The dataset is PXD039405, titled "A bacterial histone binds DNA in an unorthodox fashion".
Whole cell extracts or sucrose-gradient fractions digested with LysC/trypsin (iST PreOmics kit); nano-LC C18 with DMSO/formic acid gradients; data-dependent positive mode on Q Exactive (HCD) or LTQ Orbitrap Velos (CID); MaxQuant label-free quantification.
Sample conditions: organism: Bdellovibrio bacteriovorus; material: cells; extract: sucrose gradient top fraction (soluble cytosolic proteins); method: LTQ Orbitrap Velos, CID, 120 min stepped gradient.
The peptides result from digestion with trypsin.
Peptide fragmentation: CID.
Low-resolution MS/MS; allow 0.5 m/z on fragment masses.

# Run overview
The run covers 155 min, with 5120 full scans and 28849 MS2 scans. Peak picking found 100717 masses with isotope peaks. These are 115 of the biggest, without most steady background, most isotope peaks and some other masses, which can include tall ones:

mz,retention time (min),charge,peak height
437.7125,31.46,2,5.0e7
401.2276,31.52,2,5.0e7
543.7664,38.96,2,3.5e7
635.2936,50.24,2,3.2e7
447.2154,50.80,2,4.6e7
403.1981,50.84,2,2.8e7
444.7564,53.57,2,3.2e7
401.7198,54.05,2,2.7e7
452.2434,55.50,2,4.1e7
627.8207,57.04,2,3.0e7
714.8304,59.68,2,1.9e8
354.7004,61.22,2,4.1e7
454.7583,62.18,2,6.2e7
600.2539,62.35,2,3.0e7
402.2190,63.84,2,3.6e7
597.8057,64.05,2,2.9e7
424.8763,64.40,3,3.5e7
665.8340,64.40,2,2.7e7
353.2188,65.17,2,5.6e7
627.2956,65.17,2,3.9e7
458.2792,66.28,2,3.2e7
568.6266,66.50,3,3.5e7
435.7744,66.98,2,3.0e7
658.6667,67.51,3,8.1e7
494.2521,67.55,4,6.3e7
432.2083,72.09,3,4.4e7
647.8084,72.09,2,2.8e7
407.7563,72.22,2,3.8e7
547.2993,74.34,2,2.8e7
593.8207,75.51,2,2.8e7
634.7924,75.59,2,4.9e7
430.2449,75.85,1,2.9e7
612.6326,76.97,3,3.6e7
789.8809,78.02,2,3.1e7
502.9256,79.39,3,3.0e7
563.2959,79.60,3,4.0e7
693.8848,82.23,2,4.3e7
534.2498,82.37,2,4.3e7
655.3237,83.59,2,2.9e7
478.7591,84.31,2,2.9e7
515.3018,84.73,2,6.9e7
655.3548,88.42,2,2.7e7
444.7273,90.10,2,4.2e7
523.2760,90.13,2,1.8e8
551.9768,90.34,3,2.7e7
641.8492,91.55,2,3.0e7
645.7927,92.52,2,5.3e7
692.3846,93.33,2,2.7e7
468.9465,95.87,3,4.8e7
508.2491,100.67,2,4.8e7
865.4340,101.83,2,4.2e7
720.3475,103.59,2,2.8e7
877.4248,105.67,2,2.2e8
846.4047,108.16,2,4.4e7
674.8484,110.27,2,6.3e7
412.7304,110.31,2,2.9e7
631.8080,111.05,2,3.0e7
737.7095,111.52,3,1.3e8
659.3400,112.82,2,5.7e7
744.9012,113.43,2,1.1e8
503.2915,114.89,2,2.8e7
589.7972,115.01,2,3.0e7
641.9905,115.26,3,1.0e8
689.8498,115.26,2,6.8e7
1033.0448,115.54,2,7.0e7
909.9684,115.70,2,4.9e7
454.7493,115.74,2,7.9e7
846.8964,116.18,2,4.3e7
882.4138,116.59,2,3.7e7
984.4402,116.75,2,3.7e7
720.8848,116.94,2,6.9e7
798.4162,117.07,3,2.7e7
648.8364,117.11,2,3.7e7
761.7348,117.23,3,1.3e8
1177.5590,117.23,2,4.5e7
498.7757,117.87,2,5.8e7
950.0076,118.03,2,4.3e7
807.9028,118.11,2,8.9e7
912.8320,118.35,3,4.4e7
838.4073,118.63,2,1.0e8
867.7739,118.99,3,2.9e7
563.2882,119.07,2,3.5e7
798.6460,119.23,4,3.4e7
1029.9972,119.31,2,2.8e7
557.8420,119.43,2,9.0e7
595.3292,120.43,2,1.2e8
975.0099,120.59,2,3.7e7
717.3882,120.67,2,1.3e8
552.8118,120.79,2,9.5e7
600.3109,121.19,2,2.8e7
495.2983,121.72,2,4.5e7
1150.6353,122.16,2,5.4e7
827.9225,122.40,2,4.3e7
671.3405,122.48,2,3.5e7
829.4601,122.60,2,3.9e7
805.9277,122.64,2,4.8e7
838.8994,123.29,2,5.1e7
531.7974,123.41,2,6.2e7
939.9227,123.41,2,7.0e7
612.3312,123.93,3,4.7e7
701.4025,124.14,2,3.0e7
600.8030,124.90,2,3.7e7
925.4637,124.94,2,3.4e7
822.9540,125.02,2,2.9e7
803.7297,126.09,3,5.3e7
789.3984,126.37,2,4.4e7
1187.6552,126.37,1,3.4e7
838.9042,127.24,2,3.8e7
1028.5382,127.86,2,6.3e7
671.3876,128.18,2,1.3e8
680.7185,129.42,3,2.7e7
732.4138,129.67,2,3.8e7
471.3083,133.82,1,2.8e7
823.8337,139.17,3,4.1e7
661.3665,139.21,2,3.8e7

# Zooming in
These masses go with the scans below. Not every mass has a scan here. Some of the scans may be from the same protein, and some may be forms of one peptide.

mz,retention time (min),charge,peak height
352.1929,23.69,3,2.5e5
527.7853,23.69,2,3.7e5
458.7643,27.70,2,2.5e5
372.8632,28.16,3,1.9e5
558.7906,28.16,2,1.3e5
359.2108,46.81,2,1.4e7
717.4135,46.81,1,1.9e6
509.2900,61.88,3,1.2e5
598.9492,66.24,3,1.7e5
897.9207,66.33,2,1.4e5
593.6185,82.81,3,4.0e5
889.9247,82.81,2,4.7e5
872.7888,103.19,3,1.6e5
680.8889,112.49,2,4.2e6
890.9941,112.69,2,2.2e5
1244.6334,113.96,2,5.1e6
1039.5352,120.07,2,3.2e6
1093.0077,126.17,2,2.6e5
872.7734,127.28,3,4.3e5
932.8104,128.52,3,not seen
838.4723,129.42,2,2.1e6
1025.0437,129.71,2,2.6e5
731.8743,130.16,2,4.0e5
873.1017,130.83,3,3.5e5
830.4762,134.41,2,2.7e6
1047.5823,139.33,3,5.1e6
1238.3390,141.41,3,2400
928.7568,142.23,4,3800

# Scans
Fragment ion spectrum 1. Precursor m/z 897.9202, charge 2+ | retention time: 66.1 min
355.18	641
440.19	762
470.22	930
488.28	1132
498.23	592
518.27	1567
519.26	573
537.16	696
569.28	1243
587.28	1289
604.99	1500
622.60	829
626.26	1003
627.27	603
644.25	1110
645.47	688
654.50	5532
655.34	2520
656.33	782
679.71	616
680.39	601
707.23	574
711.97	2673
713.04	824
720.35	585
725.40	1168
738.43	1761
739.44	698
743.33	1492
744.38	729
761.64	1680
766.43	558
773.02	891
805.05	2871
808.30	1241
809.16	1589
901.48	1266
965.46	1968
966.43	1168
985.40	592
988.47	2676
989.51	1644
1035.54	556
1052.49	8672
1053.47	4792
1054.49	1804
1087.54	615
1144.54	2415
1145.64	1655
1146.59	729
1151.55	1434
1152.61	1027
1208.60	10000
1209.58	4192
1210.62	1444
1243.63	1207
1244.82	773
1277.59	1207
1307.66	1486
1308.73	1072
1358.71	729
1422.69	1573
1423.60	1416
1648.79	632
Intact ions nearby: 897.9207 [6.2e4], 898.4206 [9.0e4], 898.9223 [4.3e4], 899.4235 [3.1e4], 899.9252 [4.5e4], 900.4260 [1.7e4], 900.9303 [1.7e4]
Best match: DASVDVGVSYM(+15.99)HGQSVK, near certain
Annotated peaks: 1208.60 -> y11 | 1052.49 -> y9 | 654.50 -> y12(2+) | 1053.47 -> y9 iso1 | 1209.58 -> y11 iso1 | 805.05 -> y15(2+) | 711.97 -> y13(2+) | 655.34 -> y6 | 965.46 -> y8 | 761.64 -> y14(2+) | 1422.69 -> y13 | 518.27 -> y5 | 604.99 -> y11(2+) | 743.33 -> b8 | 1307.66 -> y12 | 1151.55 -> y10 | 1423.60 -> y13 iso1 | 587.28 -> b6 | 569.28 -> b6-18 | 1277.59 -> b12 | 725.40 -> b8-18 | 966.43 -> y8 iso1 | 488.28 -> b5 | 644.25 -> b7 | 1308.73 -> y12 iso1 | 1152.61 -> y10 iso1 | 626.26 -> b7-18 | 470.22 -> b5-18 | 656.33 -> y6 iso1 | 744.38 -> b8 iso1 | 355.18 -> b4-18 | 1648.79 -> b16 | 519.26 -> y5 iso1 | 1035.54 -> y9-17

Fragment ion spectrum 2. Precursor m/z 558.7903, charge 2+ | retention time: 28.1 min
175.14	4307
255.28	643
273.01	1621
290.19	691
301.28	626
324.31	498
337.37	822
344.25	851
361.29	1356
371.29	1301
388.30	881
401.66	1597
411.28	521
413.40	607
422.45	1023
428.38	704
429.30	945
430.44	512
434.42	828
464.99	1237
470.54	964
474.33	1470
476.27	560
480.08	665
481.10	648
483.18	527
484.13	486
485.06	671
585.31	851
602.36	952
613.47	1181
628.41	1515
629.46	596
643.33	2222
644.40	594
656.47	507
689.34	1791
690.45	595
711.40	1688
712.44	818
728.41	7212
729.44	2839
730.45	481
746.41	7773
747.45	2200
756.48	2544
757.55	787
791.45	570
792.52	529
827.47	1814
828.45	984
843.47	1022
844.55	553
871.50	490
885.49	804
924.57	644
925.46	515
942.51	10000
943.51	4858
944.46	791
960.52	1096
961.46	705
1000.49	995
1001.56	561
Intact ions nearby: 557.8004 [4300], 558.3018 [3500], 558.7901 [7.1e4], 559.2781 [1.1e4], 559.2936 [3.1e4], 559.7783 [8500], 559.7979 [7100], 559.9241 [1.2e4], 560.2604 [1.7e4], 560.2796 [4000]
Best match: VDRGSQIADR, near certain
Annotated peaks: 942.51 -> b9 | 746.41 -> y7 | 728.41 -> a7 or y7-18 | 943.51 -> b9 iso1 | 175.14 -> y1 | 756.48 -> b7 | 643.33 -> b6 | 747.45 -> y7 iso1 | 827.47 -> b8 | 689.34 -> y6 | 474.33 -> y4 | 361.29 -> y3 | 371.29 -> b3 | 1000.49 -> y9-17 | 828.45 -> b8 iso1 | 602.36 -> y5 | 344.25 -> y3-17 | 585.31 -> y5-17 | 885.49 -> y8-17 | 757.55 -> b7 iso1 | 428.38 -> b4 | 290.19 -> y2 | 924.57 -> b9-18 | 690.45 -> y6 iso1 | 644.40 -> b6 iso1 | 1001.56 -> y9-17 iso1 | 411.28 -> b4-17

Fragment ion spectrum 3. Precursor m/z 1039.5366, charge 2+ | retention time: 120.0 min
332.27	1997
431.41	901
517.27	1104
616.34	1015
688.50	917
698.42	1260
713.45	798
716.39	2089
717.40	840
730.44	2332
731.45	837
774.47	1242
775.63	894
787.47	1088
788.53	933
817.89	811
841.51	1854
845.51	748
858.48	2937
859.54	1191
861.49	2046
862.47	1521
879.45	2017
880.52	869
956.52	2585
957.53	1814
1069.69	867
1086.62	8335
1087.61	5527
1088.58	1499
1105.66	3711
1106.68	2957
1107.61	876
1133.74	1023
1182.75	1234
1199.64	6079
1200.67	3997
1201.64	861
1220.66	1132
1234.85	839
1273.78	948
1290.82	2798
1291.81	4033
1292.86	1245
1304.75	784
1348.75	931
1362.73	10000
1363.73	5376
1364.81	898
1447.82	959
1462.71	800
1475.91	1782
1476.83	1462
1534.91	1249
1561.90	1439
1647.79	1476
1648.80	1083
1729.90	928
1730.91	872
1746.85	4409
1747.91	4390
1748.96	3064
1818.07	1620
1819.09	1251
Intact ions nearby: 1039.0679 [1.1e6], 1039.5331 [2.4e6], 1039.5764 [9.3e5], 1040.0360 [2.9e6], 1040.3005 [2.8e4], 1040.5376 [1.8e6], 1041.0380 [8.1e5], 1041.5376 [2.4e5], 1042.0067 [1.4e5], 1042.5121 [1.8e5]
Best match: LTEQMIYLLDQNNAVANK, near certain
Annotated peaks: 1362.73 -> y12 | 1086.62 -> y10 | 1199.64 -> y11 | 1087.61 -> y10 iso1 | 1363.73 -> y12 iso1 | 1746.85 -> b15 | 1747.91 -> b15 iso1 | 1200.67 -> y11 iso1 | 1105.66 -> b9 | 1106.68 -> b9 iso1 | 858.48 -> y8 | 956.52 -> y9-17 | 730.44 -> y7 | 716.39 -> b6 | 861.49 -> b7-18 | 879.45 -> b7 | 332.27 -> y3 | 841.51 -> y8-17 | 957.53 -> y9-17 iso1 | 1475.91 -> y13 | 1818.07 -> b16 | 1647.79 -> b14 | 1476.83 -> y13 iso1 | 698.42 -> b6-18 | 1819.09 -> b16 iso1 | 1182.75 -> y11-17 | 859.54 -> y8 iso1 | 1220.66 -> b10 | 1648.80 -> b14 iso1 | 616.34 -> y6 | 1348.75 -> b11 | 1729.90 -> b15-17 | 688.50 -> a6 | 431.41 -> y4 | 1730.91 -> b15-17 iso1 | 880.52 -> b7 iso1 | 717.40 -> b6 iso1 | 731.45 -> y7 iso1 | 1462.71 -> b12 | 713.45 -> y7-17

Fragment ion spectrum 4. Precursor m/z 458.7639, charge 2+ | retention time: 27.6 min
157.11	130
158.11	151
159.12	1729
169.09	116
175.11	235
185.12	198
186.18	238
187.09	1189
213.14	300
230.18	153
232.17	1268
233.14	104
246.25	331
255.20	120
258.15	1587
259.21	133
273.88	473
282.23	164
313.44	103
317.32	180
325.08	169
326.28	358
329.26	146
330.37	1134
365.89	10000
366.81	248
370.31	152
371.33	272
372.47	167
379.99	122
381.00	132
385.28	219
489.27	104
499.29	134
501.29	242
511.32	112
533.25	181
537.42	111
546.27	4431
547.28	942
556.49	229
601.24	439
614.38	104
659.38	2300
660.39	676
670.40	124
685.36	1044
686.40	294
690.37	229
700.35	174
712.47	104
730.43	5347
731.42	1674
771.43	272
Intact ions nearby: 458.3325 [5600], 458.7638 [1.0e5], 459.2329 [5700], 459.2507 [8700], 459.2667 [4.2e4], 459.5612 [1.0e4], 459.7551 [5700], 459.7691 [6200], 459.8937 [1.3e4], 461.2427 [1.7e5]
Best match: SVALK(+57.02)EGR, likely; alternatively SVALKE(+57.02)GR, long shot
The doubt is over which residue is modified.
Annotated peaks for the first candidate: 365.89 -> y6(2+) | 730.43 -> y6 | 546.27 -> y4 | 659.38 -> y5 | 159.12 -> a2 | 731.42 -> y6 iso1 | 258.15 -> b3 | 232.17 -> y2 | 187.09 -> b2 | 330.37 -> y5(2+) | 685.36 -> b6 | 547.28 -> y4 iso1 | 660.39 -> y5 iso1 | 273.88 -> y4(2+) | 686.40 -> b6 iso1 | 371.33 -> b4 | 175.11 -> y1 | 556.49 -> b5

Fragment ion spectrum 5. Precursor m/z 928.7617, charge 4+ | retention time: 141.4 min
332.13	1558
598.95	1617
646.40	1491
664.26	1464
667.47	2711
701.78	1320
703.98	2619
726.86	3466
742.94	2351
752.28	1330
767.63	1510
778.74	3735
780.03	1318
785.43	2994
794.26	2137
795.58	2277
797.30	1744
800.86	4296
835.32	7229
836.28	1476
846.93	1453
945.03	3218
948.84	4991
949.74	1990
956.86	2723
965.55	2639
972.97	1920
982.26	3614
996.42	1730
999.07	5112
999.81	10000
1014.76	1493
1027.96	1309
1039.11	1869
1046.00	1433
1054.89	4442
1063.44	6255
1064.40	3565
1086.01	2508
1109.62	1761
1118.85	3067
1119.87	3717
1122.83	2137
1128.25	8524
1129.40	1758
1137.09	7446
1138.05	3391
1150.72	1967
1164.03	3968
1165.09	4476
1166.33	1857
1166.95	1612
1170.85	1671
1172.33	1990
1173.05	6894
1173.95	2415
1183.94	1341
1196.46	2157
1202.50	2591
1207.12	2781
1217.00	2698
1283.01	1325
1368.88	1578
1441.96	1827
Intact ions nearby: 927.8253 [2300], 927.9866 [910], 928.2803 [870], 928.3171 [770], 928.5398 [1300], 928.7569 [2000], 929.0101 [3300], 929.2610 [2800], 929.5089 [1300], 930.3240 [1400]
Best match: KIEEIISVIDDIAFQTNLLALNAAVEAARAGEQGK with an M+1 precursor, likely; alternatively KIEEIISVIDDIAFQTNLLALN(+0.98)AAVEAARAGEQGK, long shot
Annotated peaks for the first candidate: 1137.09 -> y22(2+) | 835.32 -> y17(2+) | 1063.44 -> y21(2+) | 999.07 -> y20(2+) | 948.84 -> y19(2+) | 778.74 -> y16(2+) | 965.55 -> b17(2+) | 742.94 -> y15(2+) | 794.26 -> b14(2+) | 1172.33 -> y23(2+) | 1170.85 -> b21(2+) | 1368.88 -> b12 | 332.13 -> y3

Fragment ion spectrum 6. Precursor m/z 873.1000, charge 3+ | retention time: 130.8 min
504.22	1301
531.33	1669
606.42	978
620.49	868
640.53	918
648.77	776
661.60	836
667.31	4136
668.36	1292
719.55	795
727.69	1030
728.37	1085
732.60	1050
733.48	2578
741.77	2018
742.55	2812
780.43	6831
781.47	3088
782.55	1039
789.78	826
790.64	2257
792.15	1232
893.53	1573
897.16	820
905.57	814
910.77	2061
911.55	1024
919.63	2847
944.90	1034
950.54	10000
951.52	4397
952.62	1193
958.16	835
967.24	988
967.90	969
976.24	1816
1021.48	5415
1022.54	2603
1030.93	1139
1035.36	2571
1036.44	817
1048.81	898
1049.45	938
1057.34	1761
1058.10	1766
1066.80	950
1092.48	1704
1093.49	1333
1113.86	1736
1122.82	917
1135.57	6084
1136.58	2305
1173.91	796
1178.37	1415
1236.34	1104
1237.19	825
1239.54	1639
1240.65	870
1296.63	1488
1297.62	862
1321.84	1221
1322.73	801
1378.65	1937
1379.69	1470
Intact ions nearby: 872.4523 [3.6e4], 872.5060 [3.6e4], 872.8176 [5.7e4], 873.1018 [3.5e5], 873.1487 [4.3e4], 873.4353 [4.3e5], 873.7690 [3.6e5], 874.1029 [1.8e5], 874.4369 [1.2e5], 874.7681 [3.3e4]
Best match: IAHLN(+0.98)GNQWGFGWNAGILYELDK, likely; alternatively IAHLNGN(+0.98)QWGFGWNAGILYELDK, long shot; alternatively IAHLNGNQ(+0.98)WGFGWNAGILYELDK, long shot
The doubt is over which residue is modified.
Annotated peaks for the first candidate: 950.54 -> y8 | 780.43 -> y6 | 1135.57 -> y10 | 1021.48 -> y9 | 951.52 -> y8 iso1 | 667.31 -> y5 | 781.47 -> y6 iso1 | 919.63 -> b17(2+) | 1022.54 -> y9 iso1 | 1136.58 -> y10 iso1 | 741.77 -> b13(2+) | 1378.65 -> y12 | 976.24 -> b18(2+) | 1092.48 -> b10 | 1239.54 -> b11 | 893.53 -> y7 | 1296.63 -> b12 | 1379.69 -> y12 iso1 | 1093.49 -> b10 iso1 | 504.22 -> y4 | 668.36 -> y5 iso1 | 792.15 -> y14(2+) | 1236.34 -> b22(2+) | 1240.65 -> b11 iso1 | 620.49 -> b11(2+) | 1297.62 -> b12 iso1 | 661.60 -> y11(2+) | 648.77 -> b12(2+)

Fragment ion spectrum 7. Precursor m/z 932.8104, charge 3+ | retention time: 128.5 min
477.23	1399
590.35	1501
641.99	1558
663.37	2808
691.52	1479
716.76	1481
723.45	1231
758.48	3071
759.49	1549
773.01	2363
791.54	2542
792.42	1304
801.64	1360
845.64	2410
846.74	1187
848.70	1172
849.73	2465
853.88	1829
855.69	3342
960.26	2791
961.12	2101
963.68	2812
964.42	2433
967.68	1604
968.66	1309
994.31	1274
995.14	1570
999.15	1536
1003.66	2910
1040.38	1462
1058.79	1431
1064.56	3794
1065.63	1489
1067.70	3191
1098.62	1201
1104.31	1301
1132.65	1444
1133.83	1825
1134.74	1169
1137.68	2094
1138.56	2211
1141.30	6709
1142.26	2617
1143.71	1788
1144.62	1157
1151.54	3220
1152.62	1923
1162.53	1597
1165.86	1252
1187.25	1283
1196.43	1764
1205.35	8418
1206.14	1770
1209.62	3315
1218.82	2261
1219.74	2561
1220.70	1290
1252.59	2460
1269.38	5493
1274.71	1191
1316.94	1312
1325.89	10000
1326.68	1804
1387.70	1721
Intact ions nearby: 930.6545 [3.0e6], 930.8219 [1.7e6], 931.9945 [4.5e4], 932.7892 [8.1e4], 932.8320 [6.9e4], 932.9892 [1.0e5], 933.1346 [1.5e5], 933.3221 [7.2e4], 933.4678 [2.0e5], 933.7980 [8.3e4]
Best match: VDPQWAIHYSLAYTSWSQFQQLK, likely
Annotated peaks: 1325.89 -> b22(2+) | 1205.35 -> b20(2+) | 1141.30 -> b19(2+) | 1269.38 -> b21(2+) | 1064.56 -> y8 | 1151.54 -> y9 | 1067.70 -> b18(2+) | 1003.66 -> b17(2+) | 663.37 -> y5 | 960.26 -> b16(2+) | 791.54 -> y6 or y13-18(2+) | 1252.59 -> y10 | 773.01 -> b13(2+) | 1152.62 -> y9 iso1 | 1065.63 -> y8 iso1 | 691.52 -> b12(2+)

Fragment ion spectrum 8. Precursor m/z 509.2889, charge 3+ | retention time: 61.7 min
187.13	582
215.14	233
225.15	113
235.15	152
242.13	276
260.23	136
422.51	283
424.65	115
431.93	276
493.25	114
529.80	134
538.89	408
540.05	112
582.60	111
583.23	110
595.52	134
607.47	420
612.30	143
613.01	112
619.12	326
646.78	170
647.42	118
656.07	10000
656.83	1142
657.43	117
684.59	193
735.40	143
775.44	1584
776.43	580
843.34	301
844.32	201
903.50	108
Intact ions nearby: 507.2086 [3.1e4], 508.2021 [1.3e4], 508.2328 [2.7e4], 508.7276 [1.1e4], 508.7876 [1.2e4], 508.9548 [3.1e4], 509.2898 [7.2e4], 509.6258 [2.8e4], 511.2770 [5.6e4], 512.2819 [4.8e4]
Best match: none found

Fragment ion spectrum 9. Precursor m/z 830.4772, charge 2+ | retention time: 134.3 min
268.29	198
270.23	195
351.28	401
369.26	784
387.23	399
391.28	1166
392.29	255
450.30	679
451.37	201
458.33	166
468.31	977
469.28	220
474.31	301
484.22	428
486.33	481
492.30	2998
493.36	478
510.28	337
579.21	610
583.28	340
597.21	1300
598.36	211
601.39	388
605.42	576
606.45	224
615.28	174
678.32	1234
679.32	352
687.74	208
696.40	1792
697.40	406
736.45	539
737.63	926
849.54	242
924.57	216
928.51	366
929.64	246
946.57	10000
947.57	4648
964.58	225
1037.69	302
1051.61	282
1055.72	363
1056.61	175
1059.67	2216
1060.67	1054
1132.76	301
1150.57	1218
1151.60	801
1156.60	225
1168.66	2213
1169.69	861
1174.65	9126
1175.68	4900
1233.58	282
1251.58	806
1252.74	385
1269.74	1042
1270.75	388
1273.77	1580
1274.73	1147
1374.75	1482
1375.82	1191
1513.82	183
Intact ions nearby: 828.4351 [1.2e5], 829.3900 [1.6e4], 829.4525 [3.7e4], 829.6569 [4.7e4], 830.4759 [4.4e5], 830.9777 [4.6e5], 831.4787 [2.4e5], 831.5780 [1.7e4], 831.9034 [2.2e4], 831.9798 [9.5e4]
Best match: VSVTVDLPLMLTPFK, near certain
Annotated peaks: 946.57 -> y8 | 1174.65 -> y10 | 1175.68 -> y10 iso1 | 947.57 -> y8 iso1 | 492.30 -> y4 | 1059.67 -> y9 | 1168.66 -> b11 | 696.40 -> b7-18 | 1273.77 -> y11 | 1374.75 -> y12 | 1150.57 -> b11-18 | 1375.82 -> y12 iso1 | 391.28 -> y3 | 1274.73 -> y11 iso1 | 1060.67 -> y9 iso1 | 1269.74 -> b12 | 468.31 -> b5-18 | 737.63 -> y13(2+) | 1169.69 -> b11 iso1 | 1251.58 -> b12-18 | 1151.60 -> b11-18 iso1 | 369.26 -> b4-18 | 605.42 -> y5 | 736.45 -> y6 | 486.33 -> b5 | 493.36 -> y4 iso1 | 697.40 -> b7-18 iso1 | 387.23 -> b4 | 1270.75 -> b12 iso1 | 601.39 -> b6 | 928.51 -> y8-18 | 1055.72 -> b10 | 583.28 -> b6-18 | 1037.69 -> b10-18 | 474.31 -> y4-18 | 392.29 -> y3 iso1 | 849.54 -> y7 | 1156.60 -> y10-18 | 606.45 -> y5 iso1 | 924.57 -> b9 | 1513.82 -> b14 | 1056.61 -> b10 iso1 | 458.33 -> a5

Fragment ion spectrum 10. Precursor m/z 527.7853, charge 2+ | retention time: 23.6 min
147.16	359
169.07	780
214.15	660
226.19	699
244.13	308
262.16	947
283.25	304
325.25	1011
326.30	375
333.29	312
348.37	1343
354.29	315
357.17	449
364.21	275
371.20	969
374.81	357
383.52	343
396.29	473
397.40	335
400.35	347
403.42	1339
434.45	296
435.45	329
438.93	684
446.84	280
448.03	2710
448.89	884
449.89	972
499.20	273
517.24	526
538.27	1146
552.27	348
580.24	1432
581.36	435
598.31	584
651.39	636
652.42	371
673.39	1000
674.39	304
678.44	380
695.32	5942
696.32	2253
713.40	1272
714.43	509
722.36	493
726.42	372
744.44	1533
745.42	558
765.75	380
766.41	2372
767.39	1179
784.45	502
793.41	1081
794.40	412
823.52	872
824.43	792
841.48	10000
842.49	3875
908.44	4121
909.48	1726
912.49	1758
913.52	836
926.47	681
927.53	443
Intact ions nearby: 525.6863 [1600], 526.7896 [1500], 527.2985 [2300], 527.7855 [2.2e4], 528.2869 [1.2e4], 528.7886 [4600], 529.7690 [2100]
Best match: AAAPARPSADK, near certain
Annotated peaks: 841.48 -> y8 | 908.44 -> b10 | 842.49 -> y8 iso1 | 912.49 -> y9 | 909.48 -> b10 iso1 | 744.44 -> y7 | 538.27 -> b6 | 793.41 -> b9 | 673.39 -> y6 | 262.16 -> y2 | 823.52 -> y8-18 | 913.52 -> y9 iso1 | 214.15 -> b3 | 745.42 -> y7 iso1 | 517.24 -> y5 | 722.36 -> b8 | 794.40 -> b9 iso1 | 726.42 -> y7-18 | 147.16 -> y1 | 333.29 -> y3 | 244.13 -> y2-18 | 674.39 -> y6 iso1 | 283.25 -> a4 | 364.21 -> b5-18 | 499.20 -> y5-18

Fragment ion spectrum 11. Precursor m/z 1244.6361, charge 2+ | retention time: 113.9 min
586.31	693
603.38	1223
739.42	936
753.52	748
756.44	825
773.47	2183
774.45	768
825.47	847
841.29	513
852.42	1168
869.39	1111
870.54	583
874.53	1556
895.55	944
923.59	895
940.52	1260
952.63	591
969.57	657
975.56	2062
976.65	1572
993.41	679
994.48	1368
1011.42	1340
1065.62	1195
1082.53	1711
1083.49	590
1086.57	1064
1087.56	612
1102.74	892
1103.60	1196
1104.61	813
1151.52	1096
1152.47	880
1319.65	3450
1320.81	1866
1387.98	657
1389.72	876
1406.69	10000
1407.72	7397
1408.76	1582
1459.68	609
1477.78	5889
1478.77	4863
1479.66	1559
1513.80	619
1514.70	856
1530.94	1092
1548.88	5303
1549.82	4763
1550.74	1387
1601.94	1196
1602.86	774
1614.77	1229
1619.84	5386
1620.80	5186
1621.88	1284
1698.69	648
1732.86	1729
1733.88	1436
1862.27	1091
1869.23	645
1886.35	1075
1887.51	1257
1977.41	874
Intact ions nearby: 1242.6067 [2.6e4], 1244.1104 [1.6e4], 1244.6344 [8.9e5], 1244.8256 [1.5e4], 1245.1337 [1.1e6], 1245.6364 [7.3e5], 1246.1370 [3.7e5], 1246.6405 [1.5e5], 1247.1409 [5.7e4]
Best match: VADLNNEIAAASSEQTTGIQQISK, near certain
Annotated peaks: 1406.69 -> y13 | 1407.72 -> y13 iso1 | 1477.78 -> y14 | 1619.84 -> y16 | 1548.88 -> y15 | 1620.80 -> y16 iso1 | 1478.77 -> y14 iso1 | 1549.82 -> y15 iso1 | 1319.65 -> y12 | 773.47 -> y7 | 975.56 -> y9 | 1320.81 -> y12 iso1 | 1732.86 -> y17 | 1082.53 -> b11 | 976.65 -> y9 iso1 | 874.53 -> y8 | 1733.88 -> y17 iso1 | 994.48 -> b10-17 | 1011.42 -> b10 | 940.52 -> b9 | 1614.77 -> b16 | 603.38 -> y5 | 1103.60 -> y10 | 1065.62 -> b11-17 | 852.42 -> b8-17 | 869.39 -> b8 | 1151.52 -> b12-18 | 1086.57 -> y10-17 | 739.42 -> b7-17 or y14(2+) | 923.59 -> b9-17 | 1152.47 -> b12-18 iso1 | 1389.72 -> y13-17 | 756.44 -> b7 or y7-17 | 1104.61 -> y10 iso1 | 774.45 -> y7 iso1 | 586.31 -> y5-17 | 993.41 -> b10-18 | 1698.69 -> b17-17 | 1513.80 -> b15 | 1087.56 -> y10-17 iso1 | 1459.68 -> y14-18 | 1083.49 -> b11 iso1 | 870.54 -> b8 iso1

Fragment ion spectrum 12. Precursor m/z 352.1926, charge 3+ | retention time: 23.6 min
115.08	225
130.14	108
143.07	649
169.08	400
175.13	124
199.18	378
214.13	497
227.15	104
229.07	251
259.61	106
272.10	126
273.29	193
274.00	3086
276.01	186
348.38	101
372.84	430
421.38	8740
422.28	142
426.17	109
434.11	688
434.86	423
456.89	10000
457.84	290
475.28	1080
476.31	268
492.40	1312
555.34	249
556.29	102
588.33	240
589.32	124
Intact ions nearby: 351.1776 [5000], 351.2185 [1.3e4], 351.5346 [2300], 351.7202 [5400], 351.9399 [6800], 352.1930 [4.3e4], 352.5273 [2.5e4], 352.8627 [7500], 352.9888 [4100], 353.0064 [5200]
Best match: AAAPARPSADK, near certain
Annotated peaks: 456.89 -> y9(2+) | 421.38 -> y8(2+) | 492.40 -> y10(2+) | 143.07 -> b2 | 214.13 -> b3 | 372.84 -> y7(2+) | 115.08 -> a2

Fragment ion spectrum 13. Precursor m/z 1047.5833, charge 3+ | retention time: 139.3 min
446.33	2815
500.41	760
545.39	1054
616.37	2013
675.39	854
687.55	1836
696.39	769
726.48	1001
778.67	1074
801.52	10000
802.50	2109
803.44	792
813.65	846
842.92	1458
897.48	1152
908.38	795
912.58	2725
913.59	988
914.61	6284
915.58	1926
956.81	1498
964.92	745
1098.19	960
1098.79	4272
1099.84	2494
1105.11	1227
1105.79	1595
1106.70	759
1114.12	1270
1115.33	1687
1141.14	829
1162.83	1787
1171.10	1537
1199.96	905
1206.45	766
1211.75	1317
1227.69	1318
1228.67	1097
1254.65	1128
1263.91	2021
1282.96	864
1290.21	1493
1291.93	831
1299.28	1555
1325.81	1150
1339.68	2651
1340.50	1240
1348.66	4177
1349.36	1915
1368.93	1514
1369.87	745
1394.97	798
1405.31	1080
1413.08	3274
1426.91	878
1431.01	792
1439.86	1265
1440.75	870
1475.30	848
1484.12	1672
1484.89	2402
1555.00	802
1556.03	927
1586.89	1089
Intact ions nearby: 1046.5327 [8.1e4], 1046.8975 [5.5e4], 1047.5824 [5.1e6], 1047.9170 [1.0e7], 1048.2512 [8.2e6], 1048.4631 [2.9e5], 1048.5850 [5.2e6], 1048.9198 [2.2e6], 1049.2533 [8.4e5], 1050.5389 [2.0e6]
Best match: KIEEIISVIDDIAFQTNLLALNAAVEAAR, near certain
Annotated peaks: 801.52 -> y8 | 914.61 -> y9 | 1098.79 -> y11 | 1348.66 -> b25(2+) | 1413.08 -> b26(2+) | 446.33 -> y4 | 912.58 -> b8 | 1099.84 -> y11 iso1 | 802.50 -> y8 iso1 | 616.37 -> y6 | 915.58 -> y9 iso1 | 687.55 -> y7 | 1115.33 -> y21(2+) | 1484.12 -> b28(2+) | 1171.10 -> b21(2+) | 1368.93 -> b12 | 956.81 -> b17-18(2+) | 1227.69 -> b22(2+) or a11 | 1211.75 -> y12 | 1114.12 -> b20(2+) | 1439.86 -> b13 | 897.48 -> y9-17 | 1325.81 -> y13 | 1586.89 -> b14 | 545.39 -> y5 | 726.48 -> b6 | 913.59 -> b8 iso1 | 1556.03 -> y15 iso1 | 1426.91 -> y14 | 1440.75 -> b13 iso1 | 813.65 -> b7 | 1555.00 -> y15 | 908.38 -> b16(2+) | 500.41 -> b4 | 1369.87 -> b12 iso1

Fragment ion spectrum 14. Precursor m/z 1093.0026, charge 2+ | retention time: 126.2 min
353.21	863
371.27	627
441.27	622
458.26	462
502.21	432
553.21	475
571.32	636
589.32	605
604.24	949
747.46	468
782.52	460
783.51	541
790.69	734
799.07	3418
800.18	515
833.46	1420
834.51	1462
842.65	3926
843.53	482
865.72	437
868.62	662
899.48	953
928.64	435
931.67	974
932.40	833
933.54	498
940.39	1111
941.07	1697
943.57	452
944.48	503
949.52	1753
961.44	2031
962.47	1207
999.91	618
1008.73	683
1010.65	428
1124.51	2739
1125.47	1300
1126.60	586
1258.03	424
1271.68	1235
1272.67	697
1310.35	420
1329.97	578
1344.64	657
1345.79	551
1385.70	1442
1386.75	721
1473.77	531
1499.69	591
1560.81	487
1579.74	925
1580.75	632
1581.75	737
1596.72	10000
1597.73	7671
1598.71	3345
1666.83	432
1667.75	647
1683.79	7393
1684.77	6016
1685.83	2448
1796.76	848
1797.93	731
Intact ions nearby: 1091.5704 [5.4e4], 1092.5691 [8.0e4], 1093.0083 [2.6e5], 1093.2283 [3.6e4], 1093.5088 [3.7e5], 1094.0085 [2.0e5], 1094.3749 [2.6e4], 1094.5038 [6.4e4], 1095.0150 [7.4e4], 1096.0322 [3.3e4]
Best match: WTTISPNNFYQNDYFFK, near certain
Annotated peaks: 1596.72 -> y12 | 1597.73 -> y12 iso1 | 1683.79 -> y13 | 1684.77 -> y13 iso1 | 842.65 -> y13(2+) | 799.07 -> y12(2+) | 1124.51 -> y8 | 961.44 -> y7 | 949.52 -> y15(2+) | 1385.70 -> y10 | 833.46 -> y6 | 1125.47 -> y8 iso1 | 1271.68 -> y9 | 962.47 -> y7 iso1 | 940.39 -> y15-18(2+) | 604.24 -> y4 | 1579.74 -> y12-17 | 1796.76 -> y14 | 1581.75 -> b13 | 1797.93 -> y14 iso1 | 1386.75 -> y10 iso1 | 1272.67 -> y9 iso1 | 571.32 -> b5-18 | 1580.75 -> y12-17 iso1 | 371.27 -> b3-18 | 441.27 -> y3 | 999.91 -> y16(2+) | 589.32 -> b5 | 1499.69 -> y11 | 783.51 -> b7-17 | 944.48 -> y7-17 | 782.52 -> b7-18 | 943.57 -> y7-18 | 1666.83 -> y13-17 | 502.21 -> b4

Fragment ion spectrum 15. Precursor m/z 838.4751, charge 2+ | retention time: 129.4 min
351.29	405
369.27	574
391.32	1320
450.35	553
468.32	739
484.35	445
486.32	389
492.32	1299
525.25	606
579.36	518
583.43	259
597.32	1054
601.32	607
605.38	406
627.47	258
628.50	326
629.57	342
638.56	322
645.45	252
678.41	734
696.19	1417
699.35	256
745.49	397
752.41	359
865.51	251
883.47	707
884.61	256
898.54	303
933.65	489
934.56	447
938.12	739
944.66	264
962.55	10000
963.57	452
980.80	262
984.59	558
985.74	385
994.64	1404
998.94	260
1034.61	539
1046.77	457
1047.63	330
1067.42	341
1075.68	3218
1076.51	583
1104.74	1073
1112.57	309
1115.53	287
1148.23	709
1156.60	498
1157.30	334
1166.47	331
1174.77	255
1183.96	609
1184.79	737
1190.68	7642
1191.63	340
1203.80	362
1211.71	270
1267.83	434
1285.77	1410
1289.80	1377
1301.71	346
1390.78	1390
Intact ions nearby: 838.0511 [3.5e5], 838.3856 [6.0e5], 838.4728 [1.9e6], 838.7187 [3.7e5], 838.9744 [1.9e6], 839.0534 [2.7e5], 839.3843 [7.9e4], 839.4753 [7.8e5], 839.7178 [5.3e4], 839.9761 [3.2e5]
Relative to scan 9, the neutral mass is about 16.00 Da heavier. Shared peaks include scan 9's b5, b6, y3, y4 and y5. Shifted by that mass: scan 9's b11 to 1184.79, b12 to 1285.77, y6 to 752.41, y7 to 865.51, y8 to 962.55.
Best match: VSVTVDLPLM(+15.99)LTPFK, near certain
Annotated peaks: 962.55 -> y8 | 1190.68 -> y10 | 1075.68 -> y9 | 696.19 -> y12(2+) | 1285.77 -> b12 | 1390.78 -> y12 | 1289.80 -> y11 | 391.32 -> y3 | 492.32 -> y4 | 468.32 -> b5-18 | 1184.79 -> b11 | 601.32 -> b6 | 1076.51 -> y9 iso1 | 369.27 -> b4-18 | 963.57 -> y8 iso1 | 1267.83 -> b12-18 | 605.38 -> y5 | 745.49 -> y13(2+) | 486.32 -> b5 | 752.41 -> y6 | 1191.63 -> y10 iso1 | 944.66 -> y8-18 | 583.43 -> b6-18 | 645.45 -> y11(2+) | 865.51 -> y7

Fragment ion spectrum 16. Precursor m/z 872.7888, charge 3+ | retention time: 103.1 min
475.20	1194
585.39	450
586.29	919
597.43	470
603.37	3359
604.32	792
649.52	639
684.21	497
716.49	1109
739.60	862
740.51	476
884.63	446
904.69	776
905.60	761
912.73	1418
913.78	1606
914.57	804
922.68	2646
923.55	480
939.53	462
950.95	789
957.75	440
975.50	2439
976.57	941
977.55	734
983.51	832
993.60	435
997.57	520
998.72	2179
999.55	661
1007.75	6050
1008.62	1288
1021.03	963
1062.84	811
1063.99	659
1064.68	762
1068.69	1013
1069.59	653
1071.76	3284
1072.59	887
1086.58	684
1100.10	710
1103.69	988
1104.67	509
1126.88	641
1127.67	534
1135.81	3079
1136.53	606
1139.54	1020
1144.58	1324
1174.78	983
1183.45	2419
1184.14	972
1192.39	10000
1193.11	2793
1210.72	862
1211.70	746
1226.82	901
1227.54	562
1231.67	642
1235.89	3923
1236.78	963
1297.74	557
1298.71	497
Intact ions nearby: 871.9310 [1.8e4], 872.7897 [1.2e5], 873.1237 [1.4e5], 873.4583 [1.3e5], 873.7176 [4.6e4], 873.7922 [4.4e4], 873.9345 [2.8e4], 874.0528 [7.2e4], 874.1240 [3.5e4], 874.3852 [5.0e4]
Relative to scan 11, this peptide measures about 128.09 Da heavier. Recurring here: scan 11's y5, y9 and y10. Moved by the same mass: that scan's b8 to 997.57 (b9 here), b9 to 1068.69 (b10 here), b10 to 1139.54 (b11 here), b11 to 1210.72 (b12 here).
Best match: KVADLNNEIAAASSEQTTGIQQISK, near certain
Annotated peaks: 1192.39 -> b23(2+) | 1007.75 -> b20(2+) | 1235.89 -> b24(2+) | 603.37 -> y5 | 1071.76 -> b21(2+) | 1135.81 -> b22(2+) | 922.68 -> b18(2+) or y18-18(2+) | 975.50 -> y9 | 998.72 -> b20-18(2+) | 475.20 -> y4 | 716.49 -> y6 | 1139.54 -> b11 | 1068.69 -> b10 | 1103.69 -> y10 | 976.57 -> y9 iso1 | 586.29 -> y5-17 | 1226.82 -> b24-18(2+) | 739.60 -> y14(2+) | 1210.72 -> b12 | 1062.84 -> b21-18(2+) | 604.32 -> y5 iso1 | 950.95 -> b19(2+) | 1211.70 -> b12 iso1 | 1086.58 -> y10-17 | 1069.59 -> b10 iso1 | 649.52 -> b13(2+) | 1297.74 -> b13 | 997.57 -> b9 | 1104.67 -> y10 iso1 | 1298.71 -> b13 iso1 | 585.39 -> y5-18 | 884.63 -> b8

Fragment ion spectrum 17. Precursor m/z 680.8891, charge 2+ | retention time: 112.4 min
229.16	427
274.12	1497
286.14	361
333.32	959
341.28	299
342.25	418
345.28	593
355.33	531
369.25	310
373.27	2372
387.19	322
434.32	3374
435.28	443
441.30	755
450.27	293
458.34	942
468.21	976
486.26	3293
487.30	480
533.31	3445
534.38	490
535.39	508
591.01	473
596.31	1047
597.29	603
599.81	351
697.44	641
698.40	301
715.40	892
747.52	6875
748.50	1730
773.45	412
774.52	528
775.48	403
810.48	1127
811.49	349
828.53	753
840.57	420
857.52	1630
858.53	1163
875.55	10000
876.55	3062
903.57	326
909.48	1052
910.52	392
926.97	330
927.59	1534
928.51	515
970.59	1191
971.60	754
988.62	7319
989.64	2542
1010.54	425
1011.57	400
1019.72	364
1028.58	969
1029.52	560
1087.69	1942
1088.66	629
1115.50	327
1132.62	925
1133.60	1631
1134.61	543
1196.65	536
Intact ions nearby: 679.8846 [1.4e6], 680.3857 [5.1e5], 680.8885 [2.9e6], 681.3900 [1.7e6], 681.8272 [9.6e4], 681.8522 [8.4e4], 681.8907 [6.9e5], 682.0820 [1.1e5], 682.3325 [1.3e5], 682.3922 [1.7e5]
Best match: SGEVLQTIVTSVK, near certain
Annotated peaks: 875.55 -> y8 | 988.62 -> y9 | 747.52 -> y7 | 533.31 -> y5 | 434.32 -> y4 | 486.26 -> b5 | 876.55 -> y8 iso1 | 989.64 -> y9 iso1 | 373.27 -> b4 | 1087.69 -> y10 | 748.50 -> y7 iso1 | 857.52 -> y8-18 | 927.59 -> b9 | 274.12 -> b3 | 970.59 -> y9-18 | 810.48 -> b8-18 | 909.48 -> b9-18 | 596.31 -> b6-18 | 468.21 -> b5-18 | 1028.58 -> b10 | 333.32 -> y3 | 458.34 -> a5 | 715.40 -> b7 | 828.53 -> b8 | 697.44 -> b7-18 | 1088.66 -> y10 iso1 | 345.28 -> a4 | 1029.52 -> b10 iso1 | 1196.65 -> b12-18 | 355.33 -> b4-18 | 928.51 -> b9 iso1 | 534.38 -> y5 iso1 | 487.30 -> b5 iso1 | 435.28 -> y4 iso1 | 229.16 -> y2-17 | 1010.54 -> b10-18 | 1115.50 -> b11

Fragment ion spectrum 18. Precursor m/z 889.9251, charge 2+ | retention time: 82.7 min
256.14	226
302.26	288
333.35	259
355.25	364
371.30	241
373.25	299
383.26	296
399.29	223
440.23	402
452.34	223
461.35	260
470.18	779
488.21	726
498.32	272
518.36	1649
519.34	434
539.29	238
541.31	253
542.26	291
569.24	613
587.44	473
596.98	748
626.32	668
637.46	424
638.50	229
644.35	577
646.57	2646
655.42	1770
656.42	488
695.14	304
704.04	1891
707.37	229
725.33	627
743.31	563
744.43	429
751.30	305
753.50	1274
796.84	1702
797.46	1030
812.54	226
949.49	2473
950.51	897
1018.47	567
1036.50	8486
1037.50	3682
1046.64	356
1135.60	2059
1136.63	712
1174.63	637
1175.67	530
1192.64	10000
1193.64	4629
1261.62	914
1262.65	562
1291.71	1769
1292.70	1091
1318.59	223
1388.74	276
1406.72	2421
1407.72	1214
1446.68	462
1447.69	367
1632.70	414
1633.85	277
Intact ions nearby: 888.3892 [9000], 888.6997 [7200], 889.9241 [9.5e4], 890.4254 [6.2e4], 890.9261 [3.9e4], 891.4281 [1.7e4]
Relative to scan 1, the neutral mass is about 15.99 Da lighter. Recurring here: that scan's b5, b6, b7, b8, y5 and y6. Moved by the same mass: scan 1's b12 to 1261.62, b16 to 1632.70, y8 to 949.49, y9 to 1036.50, y10 to 1135.60.
Best match: DASVDVGVSYMHGQSVK, near certain
Annotated peaks: 1192.64 -> y11 | 1036.50 -> y9 | 1193.64 -> y11 iso1 | 1037.50 -> y9 iso1 | 646.57 -> y12(2+) | 949.49 -> y8 | 1406.72 -> y13 | 1135.60 -> y10 | 704.04 -> y13(2+) | 655.42 -> y6 | 1291.71 -> y12 | 796.84 -> y15(2+) | 518.36 -> y5 | 753.50 -> y14(2+) | 1407.72 -> y13 iso1 | 1292.70 -> y12 iso1 | 1261.62 -> b12 | 950.51 -> y8 iso1 | 470.18 -> b5-18 | 596.98 -> y11(2+) | 488.21 -> b5 | 1136.63 -> y10 iso1 | 626.32 -> b7-18 | 1174.63 -> y11-18 | 725.33 -> b8-18 | 569.24 -> b6-18 | 644.35 -> b7 | 1018.47 -> y9-18 | 743.31 -> b8 | 1262.65 -> b12 iso1 | 656.42 -> y6 iso1 | 587.44 -> b6 | 1446.68 -> b14 | 519.34 -> y5 iso1 | 1632.70 -> b16 | 1447.69 -> b14 iso1 | 355.25 -> b4-18 | 373.25 -> b4 | 1633.85 -> b16 iso1 | 1388.74 -> y13-18 | 461.35 -> y4 | 333.35 -> y3 | 256.14 -> b3-18 | 812.54 -> b9-18 | 1318.59 -> b13

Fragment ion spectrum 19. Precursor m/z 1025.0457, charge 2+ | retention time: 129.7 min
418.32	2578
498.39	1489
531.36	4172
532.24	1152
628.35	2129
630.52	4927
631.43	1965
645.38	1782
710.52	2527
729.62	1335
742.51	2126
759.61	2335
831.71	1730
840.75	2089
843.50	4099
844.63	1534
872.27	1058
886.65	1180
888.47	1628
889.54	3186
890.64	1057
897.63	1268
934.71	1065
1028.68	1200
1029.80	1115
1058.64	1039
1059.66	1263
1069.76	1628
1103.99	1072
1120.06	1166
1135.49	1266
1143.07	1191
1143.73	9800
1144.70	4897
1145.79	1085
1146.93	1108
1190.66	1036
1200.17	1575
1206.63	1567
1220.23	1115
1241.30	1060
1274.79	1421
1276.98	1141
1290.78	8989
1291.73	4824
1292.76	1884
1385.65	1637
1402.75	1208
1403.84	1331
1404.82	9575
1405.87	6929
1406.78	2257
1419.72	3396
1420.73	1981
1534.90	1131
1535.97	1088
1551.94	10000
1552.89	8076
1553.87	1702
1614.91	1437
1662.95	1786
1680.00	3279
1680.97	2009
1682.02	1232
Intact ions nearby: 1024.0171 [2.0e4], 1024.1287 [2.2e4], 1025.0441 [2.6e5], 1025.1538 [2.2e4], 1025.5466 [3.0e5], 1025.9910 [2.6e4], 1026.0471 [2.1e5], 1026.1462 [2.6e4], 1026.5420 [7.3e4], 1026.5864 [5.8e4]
Best match: AGQIQFNFDNANVVLSALK, near certain
Annotated peaks: 1551.94 -> y14 | 1143.73 -> y11 | 1404.82 -> y13 | 1290.78 -> y12 | 1552.89 -> y14 iso1 | 1405.87 -> y13 iso1 | 630.52 -> y6 | 1144.70 -> y11 iso1 | 1291.73 -> y12 iso1 | 531.36 -> y5 | 843.50 -> y8 | 1419.72 -> b13 | 1680.00 -> y15 | 889.54 -> b8-17 | 418.32 -> y4 | 628.35 -> b6-17 | 742.51 -> b7-17 | 840.75 -> y15(2+) | 1680.97 -> y15 iso1 | 1420.73 -> b13 iso1 | 631.43 -> y6 iso1 | 1662.95 -> y15-17 | 645.38 -> b6 | 888.47 -> b8-18 | 1206.63 -> b11 | 844.63 -> y8 iso1 | 498.39 -> b5 | 1614.91 -> b15-17 | 729.62 -> y7 | 1403.84 -> b13-17 iso1 | 1135.49 -> b10 | 1402.75 -> b13-17 | 1028.68 -> y10 | 532.24 -> y5 iso1 | 1534.90 -> y14-17 | 1535.97 -> y14-17 iso1 | 890.64 -> b8-17 iso1

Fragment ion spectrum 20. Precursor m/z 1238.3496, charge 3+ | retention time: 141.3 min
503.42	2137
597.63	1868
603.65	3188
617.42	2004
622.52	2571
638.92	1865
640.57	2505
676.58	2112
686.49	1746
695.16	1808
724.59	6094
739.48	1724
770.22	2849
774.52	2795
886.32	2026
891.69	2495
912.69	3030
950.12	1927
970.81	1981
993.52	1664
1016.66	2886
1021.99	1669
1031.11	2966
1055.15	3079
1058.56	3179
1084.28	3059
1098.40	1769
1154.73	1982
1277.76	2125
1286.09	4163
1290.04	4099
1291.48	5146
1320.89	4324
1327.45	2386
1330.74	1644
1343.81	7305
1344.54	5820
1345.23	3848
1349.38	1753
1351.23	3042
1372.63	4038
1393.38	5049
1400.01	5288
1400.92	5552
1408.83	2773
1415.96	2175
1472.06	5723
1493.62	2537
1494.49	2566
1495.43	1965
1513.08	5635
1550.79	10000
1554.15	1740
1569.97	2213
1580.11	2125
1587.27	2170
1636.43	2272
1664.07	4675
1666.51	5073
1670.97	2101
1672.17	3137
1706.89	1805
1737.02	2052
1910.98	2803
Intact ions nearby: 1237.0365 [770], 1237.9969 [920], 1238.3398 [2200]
Best match: KIEEIISVIDDIAFQTNLLALNAAVEAARAGEQGK with an M+2 precursor, very likely
Annotated peaks: 1343.81 -> y26(2+) | 1400.01 -> y27(2+) | 1286.09 -> y25(2+) | 1084.28 -> b31(3+) | 912.69 -> b8 | 1016.66 -> y10 | 1493.62 -> y29(2+) | 891.69 -> y18(2+) | 1569.97 -> b14-17 | 1670.97 -> y32(2+) | 686.49 -> y14(2+) | 1021.99 -> b18(2+)

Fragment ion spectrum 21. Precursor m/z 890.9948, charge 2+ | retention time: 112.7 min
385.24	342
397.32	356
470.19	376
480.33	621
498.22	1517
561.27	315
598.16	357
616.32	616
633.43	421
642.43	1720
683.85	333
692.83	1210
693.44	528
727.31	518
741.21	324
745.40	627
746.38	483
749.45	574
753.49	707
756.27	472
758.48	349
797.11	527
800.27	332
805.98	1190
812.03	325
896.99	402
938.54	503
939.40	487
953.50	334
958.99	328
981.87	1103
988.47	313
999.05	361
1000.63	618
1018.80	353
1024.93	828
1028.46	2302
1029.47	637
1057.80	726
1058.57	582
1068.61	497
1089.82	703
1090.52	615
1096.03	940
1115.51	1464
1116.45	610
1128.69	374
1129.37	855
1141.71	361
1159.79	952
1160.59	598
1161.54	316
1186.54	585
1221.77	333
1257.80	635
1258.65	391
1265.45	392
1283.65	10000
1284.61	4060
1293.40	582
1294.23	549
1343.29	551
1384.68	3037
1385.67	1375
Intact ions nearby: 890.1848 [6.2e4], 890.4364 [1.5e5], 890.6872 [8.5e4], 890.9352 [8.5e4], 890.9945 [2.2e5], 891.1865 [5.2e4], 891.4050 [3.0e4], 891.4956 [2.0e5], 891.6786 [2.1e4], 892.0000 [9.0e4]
Best match: AVLITPASPQELETGVR, near certain
Annotated peaks: 1283.65 -> y12 | 1284.61 -> y12 iso1 | 1384.68 -> y13 | 1028.46 -> y9 | 642.43 -> y12(2+) | 498.22 -> b5 | 1115.51 -> y10 | 1385.67 -> y13 iso1 | 692.83 -> y13(2+) | 805.98 -> y15(2+) | 753.49 -> b8 | 1029.47 -> y9 iso1 | 480.33 -> b5-18 | 1090.52 -> b11-17 | 1116.45 -> y10 iso1 | 1186.54 -> y11 | 749.45 -> y14(2+) | 397.32 -> b4 | 561.27 -> y5

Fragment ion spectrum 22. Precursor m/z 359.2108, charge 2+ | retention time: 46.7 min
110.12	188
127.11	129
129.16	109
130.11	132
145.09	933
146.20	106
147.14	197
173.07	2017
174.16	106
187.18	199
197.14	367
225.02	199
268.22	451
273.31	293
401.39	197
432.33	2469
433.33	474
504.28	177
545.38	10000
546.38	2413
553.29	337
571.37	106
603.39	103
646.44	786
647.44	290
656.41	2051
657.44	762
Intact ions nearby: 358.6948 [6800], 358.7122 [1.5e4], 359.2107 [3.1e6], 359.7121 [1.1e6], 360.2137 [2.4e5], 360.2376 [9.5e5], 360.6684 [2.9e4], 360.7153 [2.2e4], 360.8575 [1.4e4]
Best match: ATIDGLK, near certain
Annotated peaks: 545.38 -> y5 | 432.33 -> y4 | 546.38 -> y5 iso1 | 173.07 -> b2 | 145.09 -> a2 | 646.44 -> y6 | 433.33 -> y4 iso1 | 268.22 -> b3-18 | 553.29 -> b6-18 | 273.31 -> y5(2+) | 647.44 -> y6 iso1 | 147.14 -> y1 | 571.37 -> b6

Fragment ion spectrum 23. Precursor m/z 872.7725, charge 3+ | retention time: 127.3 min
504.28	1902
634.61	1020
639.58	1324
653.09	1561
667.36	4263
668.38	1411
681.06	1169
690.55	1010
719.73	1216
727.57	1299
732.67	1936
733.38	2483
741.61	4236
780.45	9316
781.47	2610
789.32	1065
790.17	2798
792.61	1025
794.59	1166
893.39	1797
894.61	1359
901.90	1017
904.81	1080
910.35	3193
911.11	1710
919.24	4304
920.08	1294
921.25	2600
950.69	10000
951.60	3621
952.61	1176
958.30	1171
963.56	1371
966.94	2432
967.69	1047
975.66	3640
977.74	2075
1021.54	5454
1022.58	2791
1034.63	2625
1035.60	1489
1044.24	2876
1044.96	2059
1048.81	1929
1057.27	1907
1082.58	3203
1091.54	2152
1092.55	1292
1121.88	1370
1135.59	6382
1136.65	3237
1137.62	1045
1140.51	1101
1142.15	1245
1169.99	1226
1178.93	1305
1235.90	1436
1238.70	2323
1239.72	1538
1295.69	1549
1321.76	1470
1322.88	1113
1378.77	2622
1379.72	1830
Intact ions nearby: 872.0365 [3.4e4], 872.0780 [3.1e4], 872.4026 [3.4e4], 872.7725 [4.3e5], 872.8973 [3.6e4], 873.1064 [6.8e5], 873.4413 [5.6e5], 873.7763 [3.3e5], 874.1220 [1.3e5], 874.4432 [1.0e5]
Best match: IAHLNGNQWGFGWNAGILYELDK, near certain
Annotated peaks: 950.69 -> y8 | 780.45 -> y6 | 1135.59 -> y10 | 1021.54 -> y9 | 919.24 -> b17(2+) | 667.36 -> y5 | 741.61 -> b13(2+) | 975.66 -> b18(2+) | 951.60 -> y8 iso1 | 1136.65 -> y10 iso1 | 1082.58 -> y19-18(2+) | 1022.58 -> y9 iso1 | 1034.63 -> y18(2+) or b9 | 1378.77 -> y12 | 781.47 -> y6 iso1 | 1238.70 -> b11 | 1091.54 -> b10 or y19(2+) | 1057.27 -> b19(2+) | 504.28 -> y4 | 1379.72 -> y12 iso1 | 893.39 -> y7 | 1295.69 -> b12 | 1239.72 -> b11 iso1 | 1321.76 -> y11 | 1235.90 -> b22(2+) | 668.38 -> y5 iso1 | 1121.88 -> b20(2+) | 1322.88 -> y11 iso1

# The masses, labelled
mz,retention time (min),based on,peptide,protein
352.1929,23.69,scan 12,AAAPARPSADK,Chemotaxis protein (A0A1Z3N8P6)
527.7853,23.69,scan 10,AAAPARPSADK,Chemotaxis protein (A0A1Z3N8P6)
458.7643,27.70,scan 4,SVALK(+57.02)EGR (uncertain),"rpsE, if the peptide is right"
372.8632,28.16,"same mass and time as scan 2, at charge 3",VDRGSQIADR,Chemotaxis protein (A0A1Z3N8P6)
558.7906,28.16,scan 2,VDRGSQIADR,Chemotaxis protein (A0A1Z3N8P6)
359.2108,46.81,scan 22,ATIDGLK,rpsE
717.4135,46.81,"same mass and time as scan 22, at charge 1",ATIDGLK,rpsE
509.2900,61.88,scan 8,unlabelled,-
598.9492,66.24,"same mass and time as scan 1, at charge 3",DASVDVGVSYM(+15.99)HGQSVK,fadL
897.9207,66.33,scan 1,DASVDVGVSYM(+15.99)HGQSVK,fadL
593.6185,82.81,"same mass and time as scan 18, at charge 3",DASVDVGVSYMHGQSVK,fadL
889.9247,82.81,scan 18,DASVDVGVSYMHGQSVK,fadL
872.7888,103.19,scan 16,KVADLNNEIAAASSEQTTGIQQISK,Chemotaxis protein (A0A1Z3N8P6)
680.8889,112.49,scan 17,SGEVLQTIVTSVK,Chemotaxis protein (A0A1Z3N8P6)
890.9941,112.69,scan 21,AVLITPASPQELETGVR,NmrA-like domain-containing protein (Q6MJU9)
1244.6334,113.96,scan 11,VADLNNEIAAASSEQTTGIQQISK,Chemotaxis protein (A0A1Z3N8P6)
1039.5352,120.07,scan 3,LTEQMIYLLDQNNAVANK,Chemotaxis protein (A0A1Z3N8P6)
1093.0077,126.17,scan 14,WTTISPNNFYQNDYFFK,NmrA-like domain-containing protein (Q6MJU9)
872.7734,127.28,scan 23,IAHLNGNQWGFGWNAGILYELDK,fadL
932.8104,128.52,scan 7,VDPQWAIHYSLAYTSWSQFQQLK (uncertain),"fadL, if the peptide is right"
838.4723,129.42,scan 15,VSVTVDLPLM(+15.99)LTPFK,Polyhydroxyalkanoic acid system protein (Q6MI58)
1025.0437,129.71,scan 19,AGQIQFNFDNANVVLSALK,NmrA-like domain-containing protein (Q6MJU9)
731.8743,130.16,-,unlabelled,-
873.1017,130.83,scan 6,IAHLN(+0.98)GNQWGFGWNAGILYELDK (site uncertain),fadL
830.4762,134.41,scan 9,VSVTVDLPLMLTPFK,Polyhydroxyalkanoic acid system protein (Q6MI58)
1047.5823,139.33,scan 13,KIEEIISVIDDIAFQTNLLALNAAVEAAR,Chemotaxis protein (A0A1Z3N8P6)
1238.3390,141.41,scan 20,KIEEIISVIDDIAFQTNLLALNAAVEAARAGEQGK with an M+2 precursor,Chemotaxis protein (A0A1Z3N8P6)
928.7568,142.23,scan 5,KIEEIISVIDDIAFQTNLLALNAAVEAARAGEQGK with an M+1 precursor (uncertain),"Chemotaxis protein (A0A1Z3N8P6), if the peptide is right"

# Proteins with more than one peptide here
- Scans 1, 6, 18 and 23: 2 peptides of Long-chain fatty acid transport protein (fadL, Q8XCN6, Escherichia coli). These scans cover residues 222-244 and 405-421 of its 446 residues. Scan 7 may belong here too.
- Scans 2, 3, 10, 11, 12, 13, 16, 17 and 20: 8 peptides of Chemotaxis protein (B9G79_09725, A0A1Z3N8P6). These scans cover residues 132-149, 323-357, 391-438 and 494-504 of its 550 residues. Scan 5 may belong here too.
- Scans 14, 19 and 21: 3 peptides of NmrA-like domain-containing protein (Bd2669, Q6MJU9). These scans cover residues 38-56, 61-77 and 124-140 of its 284 residues.